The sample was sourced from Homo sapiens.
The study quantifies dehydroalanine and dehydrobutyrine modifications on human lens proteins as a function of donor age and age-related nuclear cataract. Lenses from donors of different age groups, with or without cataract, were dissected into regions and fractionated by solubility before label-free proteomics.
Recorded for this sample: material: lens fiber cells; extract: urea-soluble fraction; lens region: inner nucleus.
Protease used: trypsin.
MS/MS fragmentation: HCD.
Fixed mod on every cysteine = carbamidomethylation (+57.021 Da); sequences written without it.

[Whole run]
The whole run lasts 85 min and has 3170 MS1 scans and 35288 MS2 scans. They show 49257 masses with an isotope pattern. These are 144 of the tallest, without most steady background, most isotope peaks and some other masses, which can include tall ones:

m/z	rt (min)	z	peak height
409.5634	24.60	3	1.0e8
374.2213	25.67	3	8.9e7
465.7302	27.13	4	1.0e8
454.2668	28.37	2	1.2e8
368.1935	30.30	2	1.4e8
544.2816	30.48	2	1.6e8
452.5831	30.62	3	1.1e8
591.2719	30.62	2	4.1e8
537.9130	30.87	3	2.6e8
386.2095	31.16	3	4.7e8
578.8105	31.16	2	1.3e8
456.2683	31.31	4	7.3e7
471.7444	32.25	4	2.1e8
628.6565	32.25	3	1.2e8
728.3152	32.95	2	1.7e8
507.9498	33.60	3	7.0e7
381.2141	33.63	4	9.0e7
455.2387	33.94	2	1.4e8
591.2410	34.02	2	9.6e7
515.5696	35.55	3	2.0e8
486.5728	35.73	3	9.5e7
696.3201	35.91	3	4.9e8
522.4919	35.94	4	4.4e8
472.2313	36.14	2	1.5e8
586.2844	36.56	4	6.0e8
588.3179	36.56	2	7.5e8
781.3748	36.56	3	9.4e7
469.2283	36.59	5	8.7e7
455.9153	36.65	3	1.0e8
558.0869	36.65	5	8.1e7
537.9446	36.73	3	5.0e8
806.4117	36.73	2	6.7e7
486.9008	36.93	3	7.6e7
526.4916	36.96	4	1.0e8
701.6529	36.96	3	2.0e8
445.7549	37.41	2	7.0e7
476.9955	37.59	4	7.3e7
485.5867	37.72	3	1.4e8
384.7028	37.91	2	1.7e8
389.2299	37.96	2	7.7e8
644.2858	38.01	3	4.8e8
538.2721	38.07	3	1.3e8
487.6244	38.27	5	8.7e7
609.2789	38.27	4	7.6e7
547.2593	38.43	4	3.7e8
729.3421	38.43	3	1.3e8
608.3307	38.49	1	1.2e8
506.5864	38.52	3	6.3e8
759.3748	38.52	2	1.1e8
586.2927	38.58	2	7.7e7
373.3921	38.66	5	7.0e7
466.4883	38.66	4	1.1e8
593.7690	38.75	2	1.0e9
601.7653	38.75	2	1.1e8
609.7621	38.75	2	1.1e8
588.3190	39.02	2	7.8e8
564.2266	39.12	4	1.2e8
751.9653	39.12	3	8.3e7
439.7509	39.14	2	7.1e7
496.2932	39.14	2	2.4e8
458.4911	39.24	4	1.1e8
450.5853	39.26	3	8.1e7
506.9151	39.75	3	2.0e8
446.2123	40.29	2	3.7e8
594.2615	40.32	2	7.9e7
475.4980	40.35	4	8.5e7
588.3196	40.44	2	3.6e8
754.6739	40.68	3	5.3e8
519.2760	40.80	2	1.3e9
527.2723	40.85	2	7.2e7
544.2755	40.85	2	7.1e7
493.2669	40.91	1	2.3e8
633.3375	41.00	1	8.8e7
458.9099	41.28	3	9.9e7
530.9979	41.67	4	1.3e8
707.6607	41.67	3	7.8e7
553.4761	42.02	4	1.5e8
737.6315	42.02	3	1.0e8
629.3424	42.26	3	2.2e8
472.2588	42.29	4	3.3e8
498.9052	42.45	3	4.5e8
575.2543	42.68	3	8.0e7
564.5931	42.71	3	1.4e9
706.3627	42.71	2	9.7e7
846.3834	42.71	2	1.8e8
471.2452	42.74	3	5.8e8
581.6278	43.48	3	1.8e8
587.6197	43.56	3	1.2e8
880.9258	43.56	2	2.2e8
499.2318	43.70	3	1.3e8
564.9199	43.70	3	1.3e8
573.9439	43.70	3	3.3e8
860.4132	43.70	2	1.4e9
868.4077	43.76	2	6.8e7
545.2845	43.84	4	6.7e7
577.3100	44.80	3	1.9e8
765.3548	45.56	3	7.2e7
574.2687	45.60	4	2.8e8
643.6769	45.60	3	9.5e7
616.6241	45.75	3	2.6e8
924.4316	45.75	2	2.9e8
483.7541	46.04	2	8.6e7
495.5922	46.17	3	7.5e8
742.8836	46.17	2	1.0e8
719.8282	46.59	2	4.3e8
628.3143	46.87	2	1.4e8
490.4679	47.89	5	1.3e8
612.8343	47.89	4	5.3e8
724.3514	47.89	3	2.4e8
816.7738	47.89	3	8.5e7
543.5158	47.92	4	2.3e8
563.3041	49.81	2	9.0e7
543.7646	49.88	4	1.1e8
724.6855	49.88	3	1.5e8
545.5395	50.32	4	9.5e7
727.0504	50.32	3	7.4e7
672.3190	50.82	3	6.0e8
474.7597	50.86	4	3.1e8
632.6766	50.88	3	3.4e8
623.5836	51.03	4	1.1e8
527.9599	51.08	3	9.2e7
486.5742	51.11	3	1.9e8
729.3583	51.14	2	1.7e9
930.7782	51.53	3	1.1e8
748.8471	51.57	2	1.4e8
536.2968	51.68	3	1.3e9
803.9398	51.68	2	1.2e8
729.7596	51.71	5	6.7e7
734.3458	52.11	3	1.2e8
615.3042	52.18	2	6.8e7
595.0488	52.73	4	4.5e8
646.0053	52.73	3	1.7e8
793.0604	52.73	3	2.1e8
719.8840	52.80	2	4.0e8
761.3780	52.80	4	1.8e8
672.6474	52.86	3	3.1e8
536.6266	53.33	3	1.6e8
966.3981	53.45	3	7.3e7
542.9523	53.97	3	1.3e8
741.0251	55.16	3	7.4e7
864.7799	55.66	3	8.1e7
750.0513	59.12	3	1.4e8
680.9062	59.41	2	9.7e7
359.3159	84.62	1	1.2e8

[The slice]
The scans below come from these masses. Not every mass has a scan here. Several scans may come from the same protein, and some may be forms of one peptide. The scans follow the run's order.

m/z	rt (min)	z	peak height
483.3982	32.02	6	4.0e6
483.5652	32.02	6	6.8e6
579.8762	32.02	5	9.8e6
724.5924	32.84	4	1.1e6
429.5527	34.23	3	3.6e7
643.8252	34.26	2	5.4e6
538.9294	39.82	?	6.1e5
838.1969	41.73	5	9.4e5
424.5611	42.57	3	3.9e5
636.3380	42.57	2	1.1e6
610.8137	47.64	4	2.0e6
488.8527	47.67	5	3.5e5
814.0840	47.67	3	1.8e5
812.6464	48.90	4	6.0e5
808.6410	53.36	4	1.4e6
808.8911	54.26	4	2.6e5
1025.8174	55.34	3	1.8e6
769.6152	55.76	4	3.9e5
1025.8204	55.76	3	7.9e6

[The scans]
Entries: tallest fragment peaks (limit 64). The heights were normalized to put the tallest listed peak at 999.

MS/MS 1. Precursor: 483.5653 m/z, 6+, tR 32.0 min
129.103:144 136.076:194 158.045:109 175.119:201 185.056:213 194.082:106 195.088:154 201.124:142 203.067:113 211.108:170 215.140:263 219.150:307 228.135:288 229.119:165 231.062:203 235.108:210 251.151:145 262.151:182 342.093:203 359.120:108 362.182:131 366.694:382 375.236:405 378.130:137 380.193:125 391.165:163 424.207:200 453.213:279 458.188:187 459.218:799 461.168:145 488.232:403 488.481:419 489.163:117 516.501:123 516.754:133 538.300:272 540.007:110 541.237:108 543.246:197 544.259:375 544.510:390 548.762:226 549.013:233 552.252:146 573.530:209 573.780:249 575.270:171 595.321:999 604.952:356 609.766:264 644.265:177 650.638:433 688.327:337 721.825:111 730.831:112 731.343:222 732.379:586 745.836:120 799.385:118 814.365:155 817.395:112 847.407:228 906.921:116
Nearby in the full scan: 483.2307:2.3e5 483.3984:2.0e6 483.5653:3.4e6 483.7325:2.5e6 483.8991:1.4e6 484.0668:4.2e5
Sequence: VQDDFVEIHGKHN[Deamidated]ERQDDHGYISR at M+1
Certainty: 90%
Protein: Alpha-crystallin A chain (CRYAA, P02489)
Fragment assignments: y5 595.32, y11+++ 459.22, y6 732.38, y16+++ 650.64, y3 375.24, y6++ 366.69, y15+++ 604.95, y11++ 688.33, b2 228.14, y4 538.30, y7 847.41, y18+++ 731.34, int(DD) 231.06, y1 175.12, y7++ 424.21, y13+++ 543.25, immonium Y 136.08, b4 458.19, y2 262.15, b2-NH3 211.11, int(VE) 229.12, y13++ 814.37, int(HG) 195.09, int(IH) 251.15, int(IS) 201.12, int(DDF) 378.13, int(EIH-H2O) 362.18, int(EIH) 380.19, y12++ 745.84, y15++ 906.92, int(DD-CO) 203.07, int(QDD) 359.12

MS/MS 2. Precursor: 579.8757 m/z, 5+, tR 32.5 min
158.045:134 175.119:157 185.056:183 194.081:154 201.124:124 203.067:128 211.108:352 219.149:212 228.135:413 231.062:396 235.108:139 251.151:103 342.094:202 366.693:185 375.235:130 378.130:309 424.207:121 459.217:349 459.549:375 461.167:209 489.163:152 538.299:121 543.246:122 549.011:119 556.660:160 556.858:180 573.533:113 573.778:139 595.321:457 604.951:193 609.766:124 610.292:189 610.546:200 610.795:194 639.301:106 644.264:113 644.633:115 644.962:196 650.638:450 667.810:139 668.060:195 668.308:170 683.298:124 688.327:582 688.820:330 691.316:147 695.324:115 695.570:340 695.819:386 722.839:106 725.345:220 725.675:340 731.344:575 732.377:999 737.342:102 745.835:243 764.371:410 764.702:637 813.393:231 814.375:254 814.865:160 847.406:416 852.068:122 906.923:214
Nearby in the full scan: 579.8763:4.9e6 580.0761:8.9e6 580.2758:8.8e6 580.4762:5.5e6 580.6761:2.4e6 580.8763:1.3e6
Sequence: VQDDFVEIHGKHN[Deamidated]ERQDDHGYISR
Certainty: 80%
Other contenders: VQDDFVEIHGKHNERQ[Deamidated]DDHGYISR (20%)
Protein: Alpha-crystallin A chain (CRYAA, P02489)
Fragment assignments, taking the likeliest candidate: y6 732.38, y19+++ iso1 764.70, y11++ 688.33, y18+++ 731.34, y5 595.32, y16+++ 650.64, y7 847.41, b2 228.14, y19+++ 764.37, int(DD) 231.06, y11+++ iso1 459.55, b2-NH3 211.11, y11+++ 459.22, int(DDF) 378.13, y12++ 745.84, y20+++ 813.39, y15++ 906.92, y15+++ 604.95, y6++ 366.69, y1 175.12, y3 375.24, int(DD-CO) 203.07, int(IS) 201.12, y13+++ 543.25, y4 538.30, y7++ 424.21, int(IH) 251.15

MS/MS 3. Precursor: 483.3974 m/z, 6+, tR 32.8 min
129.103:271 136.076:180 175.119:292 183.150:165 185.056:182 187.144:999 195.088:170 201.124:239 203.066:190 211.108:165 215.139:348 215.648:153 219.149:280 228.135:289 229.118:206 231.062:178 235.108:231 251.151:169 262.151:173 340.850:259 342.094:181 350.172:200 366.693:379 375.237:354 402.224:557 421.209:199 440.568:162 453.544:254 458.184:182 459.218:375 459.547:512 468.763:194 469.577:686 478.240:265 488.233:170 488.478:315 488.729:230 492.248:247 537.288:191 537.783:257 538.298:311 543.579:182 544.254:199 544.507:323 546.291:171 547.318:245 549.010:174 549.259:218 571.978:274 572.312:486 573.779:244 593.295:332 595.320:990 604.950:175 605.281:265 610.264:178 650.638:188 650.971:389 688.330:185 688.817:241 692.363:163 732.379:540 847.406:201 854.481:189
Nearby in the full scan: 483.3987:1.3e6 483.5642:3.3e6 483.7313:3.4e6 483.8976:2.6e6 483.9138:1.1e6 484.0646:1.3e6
Sequence: VQDDFVEIHGKHN[Deamidated]ERQDDHGYISR
Certainty: 40%
Other contenders: VQDDFVEIHGKHNERQ[Deamidated]DDHGYISR (35%); VQDDFVEIHGKHNERQDDHGYISR at M+1 (15%)
Protein: Alpha-crystallin A chain (CRYAA, P02489)
Fragment assignments, taking the likeliest candidate: y5 595.32, y6 732.38, y16+++ iso1 650.97, y6++ 366.69, y11+++ 459.22, y3 375.24, y4 538.30, y1 175.12, b2 228.14, y15+++ iso1 605.28, y7 847.41, int(GYIS) 421.21, y16+++ 650.64, b4 458.18, immonium Y 136.08, y15+++ 604.95, y2 262.15, b2-NH3 211.11

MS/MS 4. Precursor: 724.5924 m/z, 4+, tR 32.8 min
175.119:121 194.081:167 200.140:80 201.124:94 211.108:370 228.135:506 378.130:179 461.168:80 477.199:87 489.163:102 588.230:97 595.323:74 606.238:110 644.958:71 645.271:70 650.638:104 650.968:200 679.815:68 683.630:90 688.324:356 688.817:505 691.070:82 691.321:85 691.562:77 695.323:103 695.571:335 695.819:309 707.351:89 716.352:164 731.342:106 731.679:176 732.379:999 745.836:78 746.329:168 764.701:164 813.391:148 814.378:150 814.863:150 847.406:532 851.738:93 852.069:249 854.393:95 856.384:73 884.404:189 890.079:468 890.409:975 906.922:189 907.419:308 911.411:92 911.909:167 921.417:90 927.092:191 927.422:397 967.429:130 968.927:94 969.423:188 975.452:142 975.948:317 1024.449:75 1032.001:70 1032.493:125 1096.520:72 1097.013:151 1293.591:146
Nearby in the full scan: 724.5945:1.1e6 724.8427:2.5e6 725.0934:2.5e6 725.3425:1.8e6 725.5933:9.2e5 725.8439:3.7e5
Sequence: VQDDFVEIHGKHN[Deamidated]ERQDDHGYISR
Certainty: 90%
Other contenders: VQDDFVEIHGKHNERQ[Deamidated]DDHGYISR (10%)
Protein: Alpha-crystallin A chain (CRYAA, P02489)
Fragment assignments, taking the likeliest candidate: y6 732.38, y22+++ iso1 890.41, y7 847.41, b2 228.14, y22+++ 890.08, b2-NH3 211.11, y11++ 688.32, y16++ iso1 975.95, y15++ iso1 907.42, y21+++ iso1 852.07, y16+++ iso1 650.97, y15++ 906.92, int(DDF) 378.13, y18+++ iso1 731.68, y18++ iso1 1097.01, y20+++ 813.39, y16++ 975.45, y1 175.12, y18+++ 731.34, y16+++ 650.64, b5-NH3 588.23, y21+++ 851.74, int(DDFV) 477.20, a2 200.14, y12++ 745.84, y5 595.32, y18++ 1096.52, y17++ 1032.00, y11-NH3++ 679.82

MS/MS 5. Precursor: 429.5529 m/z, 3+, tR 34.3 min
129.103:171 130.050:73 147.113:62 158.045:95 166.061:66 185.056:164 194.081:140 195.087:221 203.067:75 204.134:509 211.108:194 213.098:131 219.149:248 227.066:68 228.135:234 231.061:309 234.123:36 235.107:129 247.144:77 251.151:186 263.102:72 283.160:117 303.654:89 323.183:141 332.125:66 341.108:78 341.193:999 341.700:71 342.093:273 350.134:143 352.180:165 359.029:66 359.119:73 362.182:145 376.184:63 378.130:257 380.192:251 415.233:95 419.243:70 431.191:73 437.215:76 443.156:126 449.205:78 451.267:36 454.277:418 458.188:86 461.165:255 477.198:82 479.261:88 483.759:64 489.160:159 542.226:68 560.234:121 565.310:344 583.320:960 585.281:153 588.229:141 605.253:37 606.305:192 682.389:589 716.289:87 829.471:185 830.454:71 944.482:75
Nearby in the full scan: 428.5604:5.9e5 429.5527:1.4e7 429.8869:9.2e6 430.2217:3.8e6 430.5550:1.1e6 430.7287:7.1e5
Sequence: VQDDFVEIHGK
Certainty: 99%
Protein: Alpha-crystallin A chain (CRYAA, P02489)
Fragment assignments: y3 341.19, y5 583.32, y6 682.39, y2 204.13, y4 454.28, y5-H2O 565.31, int(DD) 231.06, int(DDF) 378.13, int(EIH) 380.19, int(FV-CO) 219.15, b2 228.14, int(HG) 195.09, b2-NH3 211.11, int(IH) 251.15, y1-H2O 129.10, y10-H2O++ 585.28, int(EIH-H2O) 362.18, b5-NH3 588.23, y3-H2O 323.18, int(DF-CO) 235.11, y5-H2O++ 283.16, y7++ 415.23, int(VEIH) 479.26, b4 458.19, int(DDFV) 477.20, int(FV) 247.14, int(EIHG) 437.22, y8 944.48, int(DD-CO) 203.07, int(QDD) 359.12, int(DF) 263.10, y6++ 341.70, int(FVE) 376.18, y1 147.11, b5 605.25

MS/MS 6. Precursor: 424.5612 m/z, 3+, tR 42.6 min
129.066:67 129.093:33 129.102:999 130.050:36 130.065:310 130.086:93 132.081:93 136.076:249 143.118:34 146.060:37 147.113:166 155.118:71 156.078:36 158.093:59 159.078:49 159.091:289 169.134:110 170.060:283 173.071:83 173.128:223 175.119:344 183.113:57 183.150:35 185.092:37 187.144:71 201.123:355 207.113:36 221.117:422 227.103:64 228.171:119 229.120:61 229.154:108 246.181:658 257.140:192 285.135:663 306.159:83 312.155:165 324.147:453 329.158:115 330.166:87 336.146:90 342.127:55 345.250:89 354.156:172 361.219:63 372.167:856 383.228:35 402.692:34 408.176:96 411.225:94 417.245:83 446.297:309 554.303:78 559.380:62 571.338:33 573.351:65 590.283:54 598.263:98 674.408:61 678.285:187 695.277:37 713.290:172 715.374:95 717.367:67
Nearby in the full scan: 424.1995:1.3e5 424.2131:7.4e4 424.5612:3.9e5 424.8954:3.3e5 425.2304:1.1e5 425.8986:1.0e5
Sequence: HFSPEDLTVKV
Certainty: 99%
Protein: Alpha-crystallin A chain (CRYAA, P02489)
Fragment assignments: b3 372.17, b2 285.14, y2 246.18, y4 446.30, y3++ 173.13, a2 257.14, b6 713.29, b3-H2O 354.16, int(DLT-H2O) 312.16, y2-H2O 228.17, y2-NH3 229.15, b5 598.26, y3 345.25, int(DLT) 330.17, y5 559.38, y6 674.41, int(PED) 342.13, b6-H2O 695.28

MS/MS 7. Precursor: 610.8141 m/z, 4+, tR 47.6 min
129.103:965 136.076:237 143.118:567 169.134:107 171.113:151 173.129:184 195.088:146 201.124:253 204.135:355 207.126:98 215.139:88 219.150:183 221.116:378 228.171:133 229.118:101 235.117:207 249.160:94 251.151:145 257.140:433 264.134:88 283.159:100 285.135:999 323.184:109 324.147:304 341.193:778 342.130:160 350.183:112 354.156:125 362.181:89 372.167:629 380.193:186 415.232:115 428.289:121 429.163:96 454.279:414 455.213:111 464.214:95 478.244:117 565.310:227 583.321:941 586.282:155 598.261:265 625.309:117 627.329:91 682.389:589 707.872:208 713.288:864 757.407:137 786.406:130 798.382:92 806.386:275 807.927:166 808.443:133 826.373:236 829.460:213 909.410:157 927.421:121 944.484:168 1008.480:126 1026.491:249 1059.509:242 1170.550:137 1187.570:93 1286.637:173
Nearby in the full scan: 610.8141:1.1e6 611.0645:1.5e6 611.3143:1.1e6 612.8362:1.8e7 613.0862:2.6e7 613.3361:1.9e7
Against scan 5, this peptide measures about 1153.59 Da heavier. Shared peaks include scan 5's y2, y3, y4, y5, y6, y7++ and y8.
Sequence: HFSPEDLTVKVQDDFVEIHGK
Certainty: 99%
Protein: Alpha-crystallin A chain (CRYAA, P02489)
Fragment assignments: b2 285.14, y1-H2O 129.10, y5 583.32, b6 713.29, y3 341.19, b3 372.17, y6 682.39, a2 257.14, y4 454.28, y2 204.14, b14++ 806.39, b5 598.26, int(TV) 201.12, b9 1026.49, y9 1059.51, b7 826.37, y5-H2O 565.31, y7 829.46, y12++ 707.87, int(EIH) 380.19, int(TV-CO) 173.13, y11 1286.64, y8 944.48, y14++ 807.93, int(PED) 342.13, b8-H2O 909.41, int(HG) 195.09, int(IH) 251.15, y10-NH3 1170.55, y13++ 757.41, int(VK) 228.17, b9-H2O 1008.48, b3-H2O 354.16, int(TVKV) 428.29, b8 927.42, y7++ 415.23, b8-H2O++ 455.21, y3-H2O 323.18, int(DL) 229.12, y5-H2O++ 283.16, int(SPED) 429.16, b8++ 464.21, y10 1187.57, a7 798.38, b11++ 627.33, int(EIH-H2O) 362.18, int(LT) 215.14

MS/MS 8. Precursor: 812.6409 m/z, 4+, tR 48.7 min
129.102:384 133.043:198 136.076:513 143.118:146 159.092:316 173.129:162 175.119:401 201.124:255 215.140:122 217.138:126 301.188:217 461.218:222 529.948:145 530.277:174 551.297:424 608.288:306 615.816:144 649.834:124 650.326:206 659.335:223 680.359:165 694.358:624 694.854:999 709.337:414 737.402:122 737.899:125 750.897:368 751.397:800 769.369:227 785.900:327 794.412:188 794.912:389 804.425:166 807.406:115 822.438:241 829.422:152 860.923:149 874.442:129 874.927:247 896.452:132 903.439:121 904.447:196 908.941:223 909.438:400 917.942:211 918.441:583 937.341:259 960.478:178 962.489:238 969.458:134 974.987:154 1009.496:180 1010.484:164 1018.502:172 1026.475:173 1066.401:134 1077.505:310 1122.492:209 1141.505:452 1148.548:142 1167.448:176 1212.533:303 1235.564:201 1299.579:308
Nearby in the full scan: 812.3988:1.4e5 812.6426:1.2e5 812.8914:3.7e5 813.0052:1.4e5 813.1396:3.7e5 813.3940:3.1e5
Sequence: RYRLPSNVDQ[Deamidated]SALSCSLSADGM[Oxidation]LTFCGPK
Certainty: 90%
Other contenders: RYRLPSN[Deamidated]VDQSALSCSLSADGM[Oxidation]LTFCGPK (5%)
Protein: Alpha-crystallin A chain (CRYAA, P02489)
Fragment assignments, taking the likeliest candidate: b12++ 694.85, b13++ 751.40, b16++ 918.44, immonium Y 136.08, y10 1141.51, b9++ 551.30, y6 709.34, b16-H2O++ 909.44, b14++ 794.91, y1-H2O 129.10, b14-H2O++ 785.90, y10-CH4SO 1077.51, y12 1299.58, y5 608.29, y11 1212.53, int(LS) 201.12, b15++ 874.93, b11++ 659.34, y4 461.22, y3 301.19, y21-H2O++ 1122.49, b17+++ 650.33, immonium C(cam) 133.04, b18-H2O++ 1009.50, b14+++ 530.28, y9 1026.48, b18++ 1018.50, int(LS-CO) 173.13, b17++ 974.99, b10++ 615.82, y11-CH4SO 1148.55, y8 969.46, int(LT) 215.14

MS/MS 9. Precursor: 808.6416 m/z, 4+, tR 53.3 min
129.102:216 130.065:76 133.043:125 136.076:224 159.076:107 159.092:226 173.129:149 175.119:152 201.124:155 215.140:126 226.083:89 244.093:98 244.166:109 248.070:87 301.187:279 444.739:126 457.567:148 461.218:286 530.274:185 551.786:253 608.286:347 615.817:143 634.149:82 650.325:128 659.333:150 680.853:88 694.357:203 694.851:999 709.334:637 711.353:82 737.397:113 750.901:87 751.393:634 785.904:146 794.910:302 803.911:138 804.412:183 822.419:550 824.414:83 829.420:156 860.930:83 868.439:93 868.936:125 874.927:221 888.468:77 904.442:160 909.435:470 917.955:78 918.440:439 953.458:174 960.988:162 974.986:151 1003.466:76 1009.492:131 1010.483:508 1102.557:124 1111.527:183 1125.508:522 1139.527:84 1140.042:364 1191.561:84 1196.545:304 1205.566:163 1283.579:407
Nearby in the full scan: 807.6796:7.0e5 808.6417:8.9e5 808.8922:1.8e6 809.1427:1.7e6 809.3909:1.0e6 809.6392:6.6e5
Against scan 8, the neutral mass is about 16.00 Da lighter. Shared peaks include scan 8's b15++, b16++, b17++, b17+++, y3, y4, y5 and y6. Shifted by that mass: that scan's y8 to 953.46, y9 to 1010.48, y10 to 1125.51, y11 to 1196.55, y12 to 1283.58.
Sequence: RYRLPSN[Deamidated]VDQSALSCSLSADGMLTFCGPK
Certainty: 95%
Protein: Alpha-crystallin A chain (CRYAA, P02489)
Fragment assignments: b12++ 694.85, y6 709.33, b13++ 751.39, y7 822.42, y10 1125.51, y9 1010.48, b16-H2O++ 909.44, b16++ 918.44, y12 1283.58, b21++ 1140.04, y5 608.29, y11 1196.55, b14++ 794.91, y4 461.22, y3 301.19, b9++ 551.79, immonium Y 136.08, b15++ 874.93, y1-H2O 129.10, b14+++ 530.27, b20++ 1111.53, y7-H2O 804.41, y8 953.46, b22++ 1205.57, int(LS) 201.12, b17++ 974.99, b11++ 659.33, int(LS-CO) 173.13, b14-H2O++ 785.90, b10++ 615.82, b18-H2O++ 1009.49, b17+++ 650.33, b7++ 444.74, int(LT) 215.14, immonium C(cam) 133.04, b9 1102.56, y2 244.17, int(SA) 159.08, int(DQ) 244.09, int(SC) 248.07, b7 888.47

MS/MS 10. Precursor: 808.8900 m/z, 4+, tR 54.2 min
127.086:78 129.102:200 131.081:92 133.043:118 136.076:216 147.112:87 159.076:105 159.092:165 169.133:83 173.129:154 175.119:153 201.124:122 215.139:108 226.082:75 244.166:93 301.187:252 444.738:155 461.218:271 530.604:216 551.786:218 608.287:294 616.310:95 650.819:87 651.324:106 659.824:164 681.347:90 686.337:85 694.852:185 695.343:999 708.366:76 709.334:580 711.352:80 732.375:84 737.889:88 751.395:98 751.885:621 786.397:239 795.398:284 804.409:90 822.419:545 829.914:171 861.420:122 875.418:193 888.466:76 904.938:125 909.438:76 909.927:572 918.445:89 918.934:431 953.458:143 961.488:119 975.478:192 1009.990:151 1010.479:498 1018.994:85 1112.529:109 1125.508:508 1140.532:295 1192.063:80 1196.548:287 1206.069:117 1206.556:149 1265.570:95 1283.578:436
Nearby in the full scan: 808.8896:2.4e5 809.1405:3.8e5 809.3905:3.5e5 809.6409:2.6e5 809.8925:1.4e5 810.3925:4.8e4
Relative to scan 9, the neutral mass is about 0.99 Da heavier. Shared peaks include that scan's y5, y6, y7, y8, y9, y10, y11 and y12. Shifted by that mass, divided by the ion's charge: that scan's b10++ to 616.31, b11++ to 659.82, b12++ to 695.34, b13++ to 751.89, b14++ to 795.40.
Sequence: RYRLPSN[Deamidated]VDQ[Deamidated]SALSCSLSADGMLTFCGPK
Certainty: 95%
Protein: Alpha-crystallin A chain (CRYAA, P02489)
Fragment assignments: b12++ 695.34, b13++ 751.89, y6 709.33, b16-H2O++ 909.93, y7 822.42, y10 1125.51, y9 1010.48, y12 1283.58, b16++ 918.93, b21++ 1140.53, y5 608.29, y11 1196.55, b14++ 795.40, y4 461.22, y3 301.19, b14-H2O++ 786.40, b9++ 551.79, immonium Y 136.08, b14+++ 530.60, y1-H2O 129.10, b15++ 875.42, b17++ 975.48, b11++ 659.82, b7++ 444.74, int(LS-CO) 173.13, b18-H2O++ 1009.99, y8 953.46, int(LS) 201.12, immonium C(cam) 133.04, int(LT) 215.14, b11-H2O++ iso1 651.32, int(SA) 159.08, y12-H2O 1265.57, b10++ 616.31, y2 244.17, int(SA-CO) 131.08, y7-H2O 804.41, b11-H2O++ 650.82, y1 147.11, b12-H2O++ 686.34, b18++ 1018.99, b7 888.47

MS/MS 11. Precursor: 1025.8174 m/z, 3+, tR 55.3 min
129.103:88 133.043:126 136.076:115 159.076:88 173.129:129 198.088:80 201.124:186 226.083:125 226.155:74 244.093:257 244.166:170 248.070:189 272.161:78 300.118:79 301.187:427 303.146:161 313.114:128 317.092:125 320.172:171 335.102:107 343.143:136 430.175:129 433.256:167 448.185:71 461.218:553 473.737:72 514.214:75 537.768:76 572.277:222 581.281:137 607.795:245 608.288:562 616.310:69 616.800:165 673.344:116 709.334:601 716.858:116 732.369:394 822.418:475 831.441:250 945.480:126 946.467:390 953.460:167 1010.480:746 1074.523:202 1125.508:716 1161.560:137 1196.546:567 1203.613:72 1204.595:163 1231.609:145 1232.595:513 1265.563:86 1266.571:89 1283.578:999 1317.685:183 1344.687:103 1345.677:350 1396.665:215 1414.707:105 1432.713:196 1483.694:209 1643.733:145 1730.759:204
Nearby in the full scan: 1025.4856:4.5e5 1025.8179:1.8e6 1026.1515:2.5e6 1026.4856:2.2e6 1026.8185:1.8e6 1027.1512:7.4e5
Relative to scan 9, the neutral mass is about 156.11 Da lighter. Shared peaks include scan 9's y5, y6, y7, y8, y9, y10, y11 and y12. Moved by the same mass, divided by the ion's charge: scan 9's b7 to 732.37 (b6 here), b9 to 946.47 (b8 here), b9++ to 473.74 (b8++ here), b10++ to 537.77 (b9++ here), b11++ to 581.28 (b10++ here).
Sequence: YRLPSN[Deamidated]VDQSALSCSLSADGMLTFCGPK
Certainty: 95%
Protein: Alpha-crystallin A chain (CRYAA, P02489)
Fragment assignments: y12 1283.58, y9 1010.48, y10 1125.51, y6 709.33, y11 1196.55, y5 608.29, y4 461.22, b11 1232.60, y7 822.42, y3 301.19, b6 732.37, b8 946.47, b12 1345.68, int(DQ) 244.09, b7 831.44, b11-H2O++ 607.80, b10-H2O++ 572.28, y13 1396.67, y14 1483.69, y16 1730.76, b9 1074.52, b13 1432.71, int(SC) 248.07, int(LS) 201.12, a12 1317.69, b2 320.17, y2 244.17, b3 433.26, y8 953.46, b11++ 616.80, a11 1204.60, b2-NH3 303.15, y15 1643.73, b10++ 581.28, b10 1161.56, int(LS-CO) 173.13, immonium C(cam) 133.04, int(SCS-H2O) 317.09, b12++ 673.34, b13++ 716.86, immonium Y 136.08, int(SCS) 335.10, b13-H2O 1414.71, y12-H2O iso1 1266.57, int(SA) 159.08, y1-H2O 129.10, y12-H2O 1265.56, int(PSN[Deamidated]) 300.12, int(SAL) 272.16, b9++ 537.77, int(PSN[Deamidated]VD) 514.21, y2-H2O 226.16, b8++ 473.74, int(LSCS) 448.19

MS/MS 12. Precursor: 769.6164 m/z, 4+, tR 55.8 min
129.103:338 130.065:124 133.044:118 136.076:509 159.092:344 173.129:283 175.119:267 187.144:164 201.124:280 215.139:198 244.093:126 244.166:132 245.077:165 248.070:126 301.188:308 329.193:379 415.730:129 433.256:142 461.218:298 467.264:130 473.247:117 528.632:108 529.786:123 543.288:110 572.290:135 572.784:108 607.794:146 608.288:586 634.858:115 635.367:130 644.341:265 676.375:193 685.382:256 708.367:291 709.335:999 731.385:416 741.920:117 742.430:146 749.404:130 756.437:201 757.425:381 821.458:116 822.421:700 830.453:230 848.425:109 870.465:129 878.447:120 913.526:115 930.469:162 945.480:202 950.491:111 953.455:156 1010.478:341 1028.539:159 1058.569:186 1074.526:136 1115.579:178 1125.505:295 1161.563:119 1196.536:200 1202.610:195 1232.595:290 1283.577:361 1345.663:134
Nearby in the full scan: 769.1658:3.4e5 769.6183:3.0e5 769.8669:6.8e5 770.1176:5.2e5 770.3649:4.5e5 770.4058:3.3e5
Same neutral mass as scan 11, at another charge and at about the same time. A modification may sit on another residue here, which would move the fragments between the two sites. Recurring here: scan 11's y5, y6, y7, y8, y9, y10, y11 and y12.
Sequence: YRLPSNVDQ[Deamidated]SALSCSLSADGMLTFCGPK
Certainty: 98%
Protein: Alpha-crystallin A chain (CRYAA, P02489)
Fragment assignments: y6 709.34, y7 822.42, y5 608.29, immonium Y 136.08, b6 731.39, y12 1283.58, y9 1010.48, y1-H2O 129.10, y3 301.19, y4 461.22, y10 1125.51, b11 1232.60, int(LS-CO) 173.13, int(LS) 201.12, b7 830.45, b8 945.48, y11 1196.54, int(LT) 215.14, int(DQ[Deamidated]) 245.08, int(LT-CO) 187.14, y8 953.46, b11-H2O++ 607.79, b3 433.26, b9 1074.53, y2 244.17, b7++ 415.73, int(SC) 248.07, int(ADG) 244.09, b10 1161.56, immonium C(cam) 133.04, b8++ 473.25

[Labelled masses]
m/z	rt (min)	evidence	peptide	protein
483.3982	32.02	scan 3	VQDDFVEIHGKHN[Deamidated]ERQDDHGYISR (modification uncertain)	CRYAA
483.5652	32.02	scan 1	VQDDFVEIHGKHN[Deamidated]ERQDDHGYISR at M+1	CRYAA
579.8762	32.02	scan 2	VQDDFVEIHGKHN[Deamidated]ERQDDHGYISR (site uncertain)	CRYAA
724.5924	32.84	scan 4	VQDDFVEIHGKHN[Deamidated]ERQDDHGYISR (site uncertain)	CRYAA
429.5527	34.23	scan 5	VQDDFVEIHGK	CRYAA
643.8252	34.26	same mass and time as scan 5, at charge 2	VQDDFVEIHGK	CRYAA
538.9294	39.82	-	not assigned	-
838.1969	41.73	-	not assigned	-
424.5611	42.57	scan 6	HFSPEDLTVKV	CRYAA
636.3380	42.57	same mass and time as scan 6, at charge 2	HFSPEDLTVKV	CRYAA
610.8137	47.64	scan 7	HFSPEDLTVKVQDDFVEIHGK	CRYAA
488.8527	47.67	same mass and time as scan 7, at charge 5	HFSPEDLTVKVQDDFVEIHGK	CRYAA
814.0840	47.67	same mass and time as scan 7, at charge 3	HFSPEDLTVKVQDDFVEIHGK	CRYAA
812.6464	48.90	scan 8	RYRLPSNVDQ[Deamidated]SALSCSLSADGM[Oxidation]LTFCGPK (site uncertain)	CRYAA
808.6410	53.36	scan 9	RYRLPSN[Deamidated]VDQSALSCSLSADGMLTFCGPK	CRYAA
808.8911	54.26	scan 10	RYRLPSN[Deamidated]VDQ[Deamidated]SALSCSLSADGMLTFCGPK	CRYAA
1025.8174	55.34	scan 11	YRLPSN[Deamidated]VDQSALSCSLSADGMLTFCGPK	CRYAA
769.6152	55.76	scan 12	YRLPSNVDQ[Deamidated]SALSCSLSADGMLTFCGPK	CRYAA
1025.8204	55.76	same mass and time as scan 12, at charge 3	YRLPSNVDQ[Deamidated]SALSCSLSADGMLTFCGPK	CRYAA

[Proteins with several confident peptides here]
- Scans 1, 2, 3, 4, 5, 6, 7, 8, 9, 10, 11 and 12: 6 peptides of Alpha-crystallin A chain (CRYAA, P02489). These scans cover residues 79-112 and 117-145 of its 173 residues.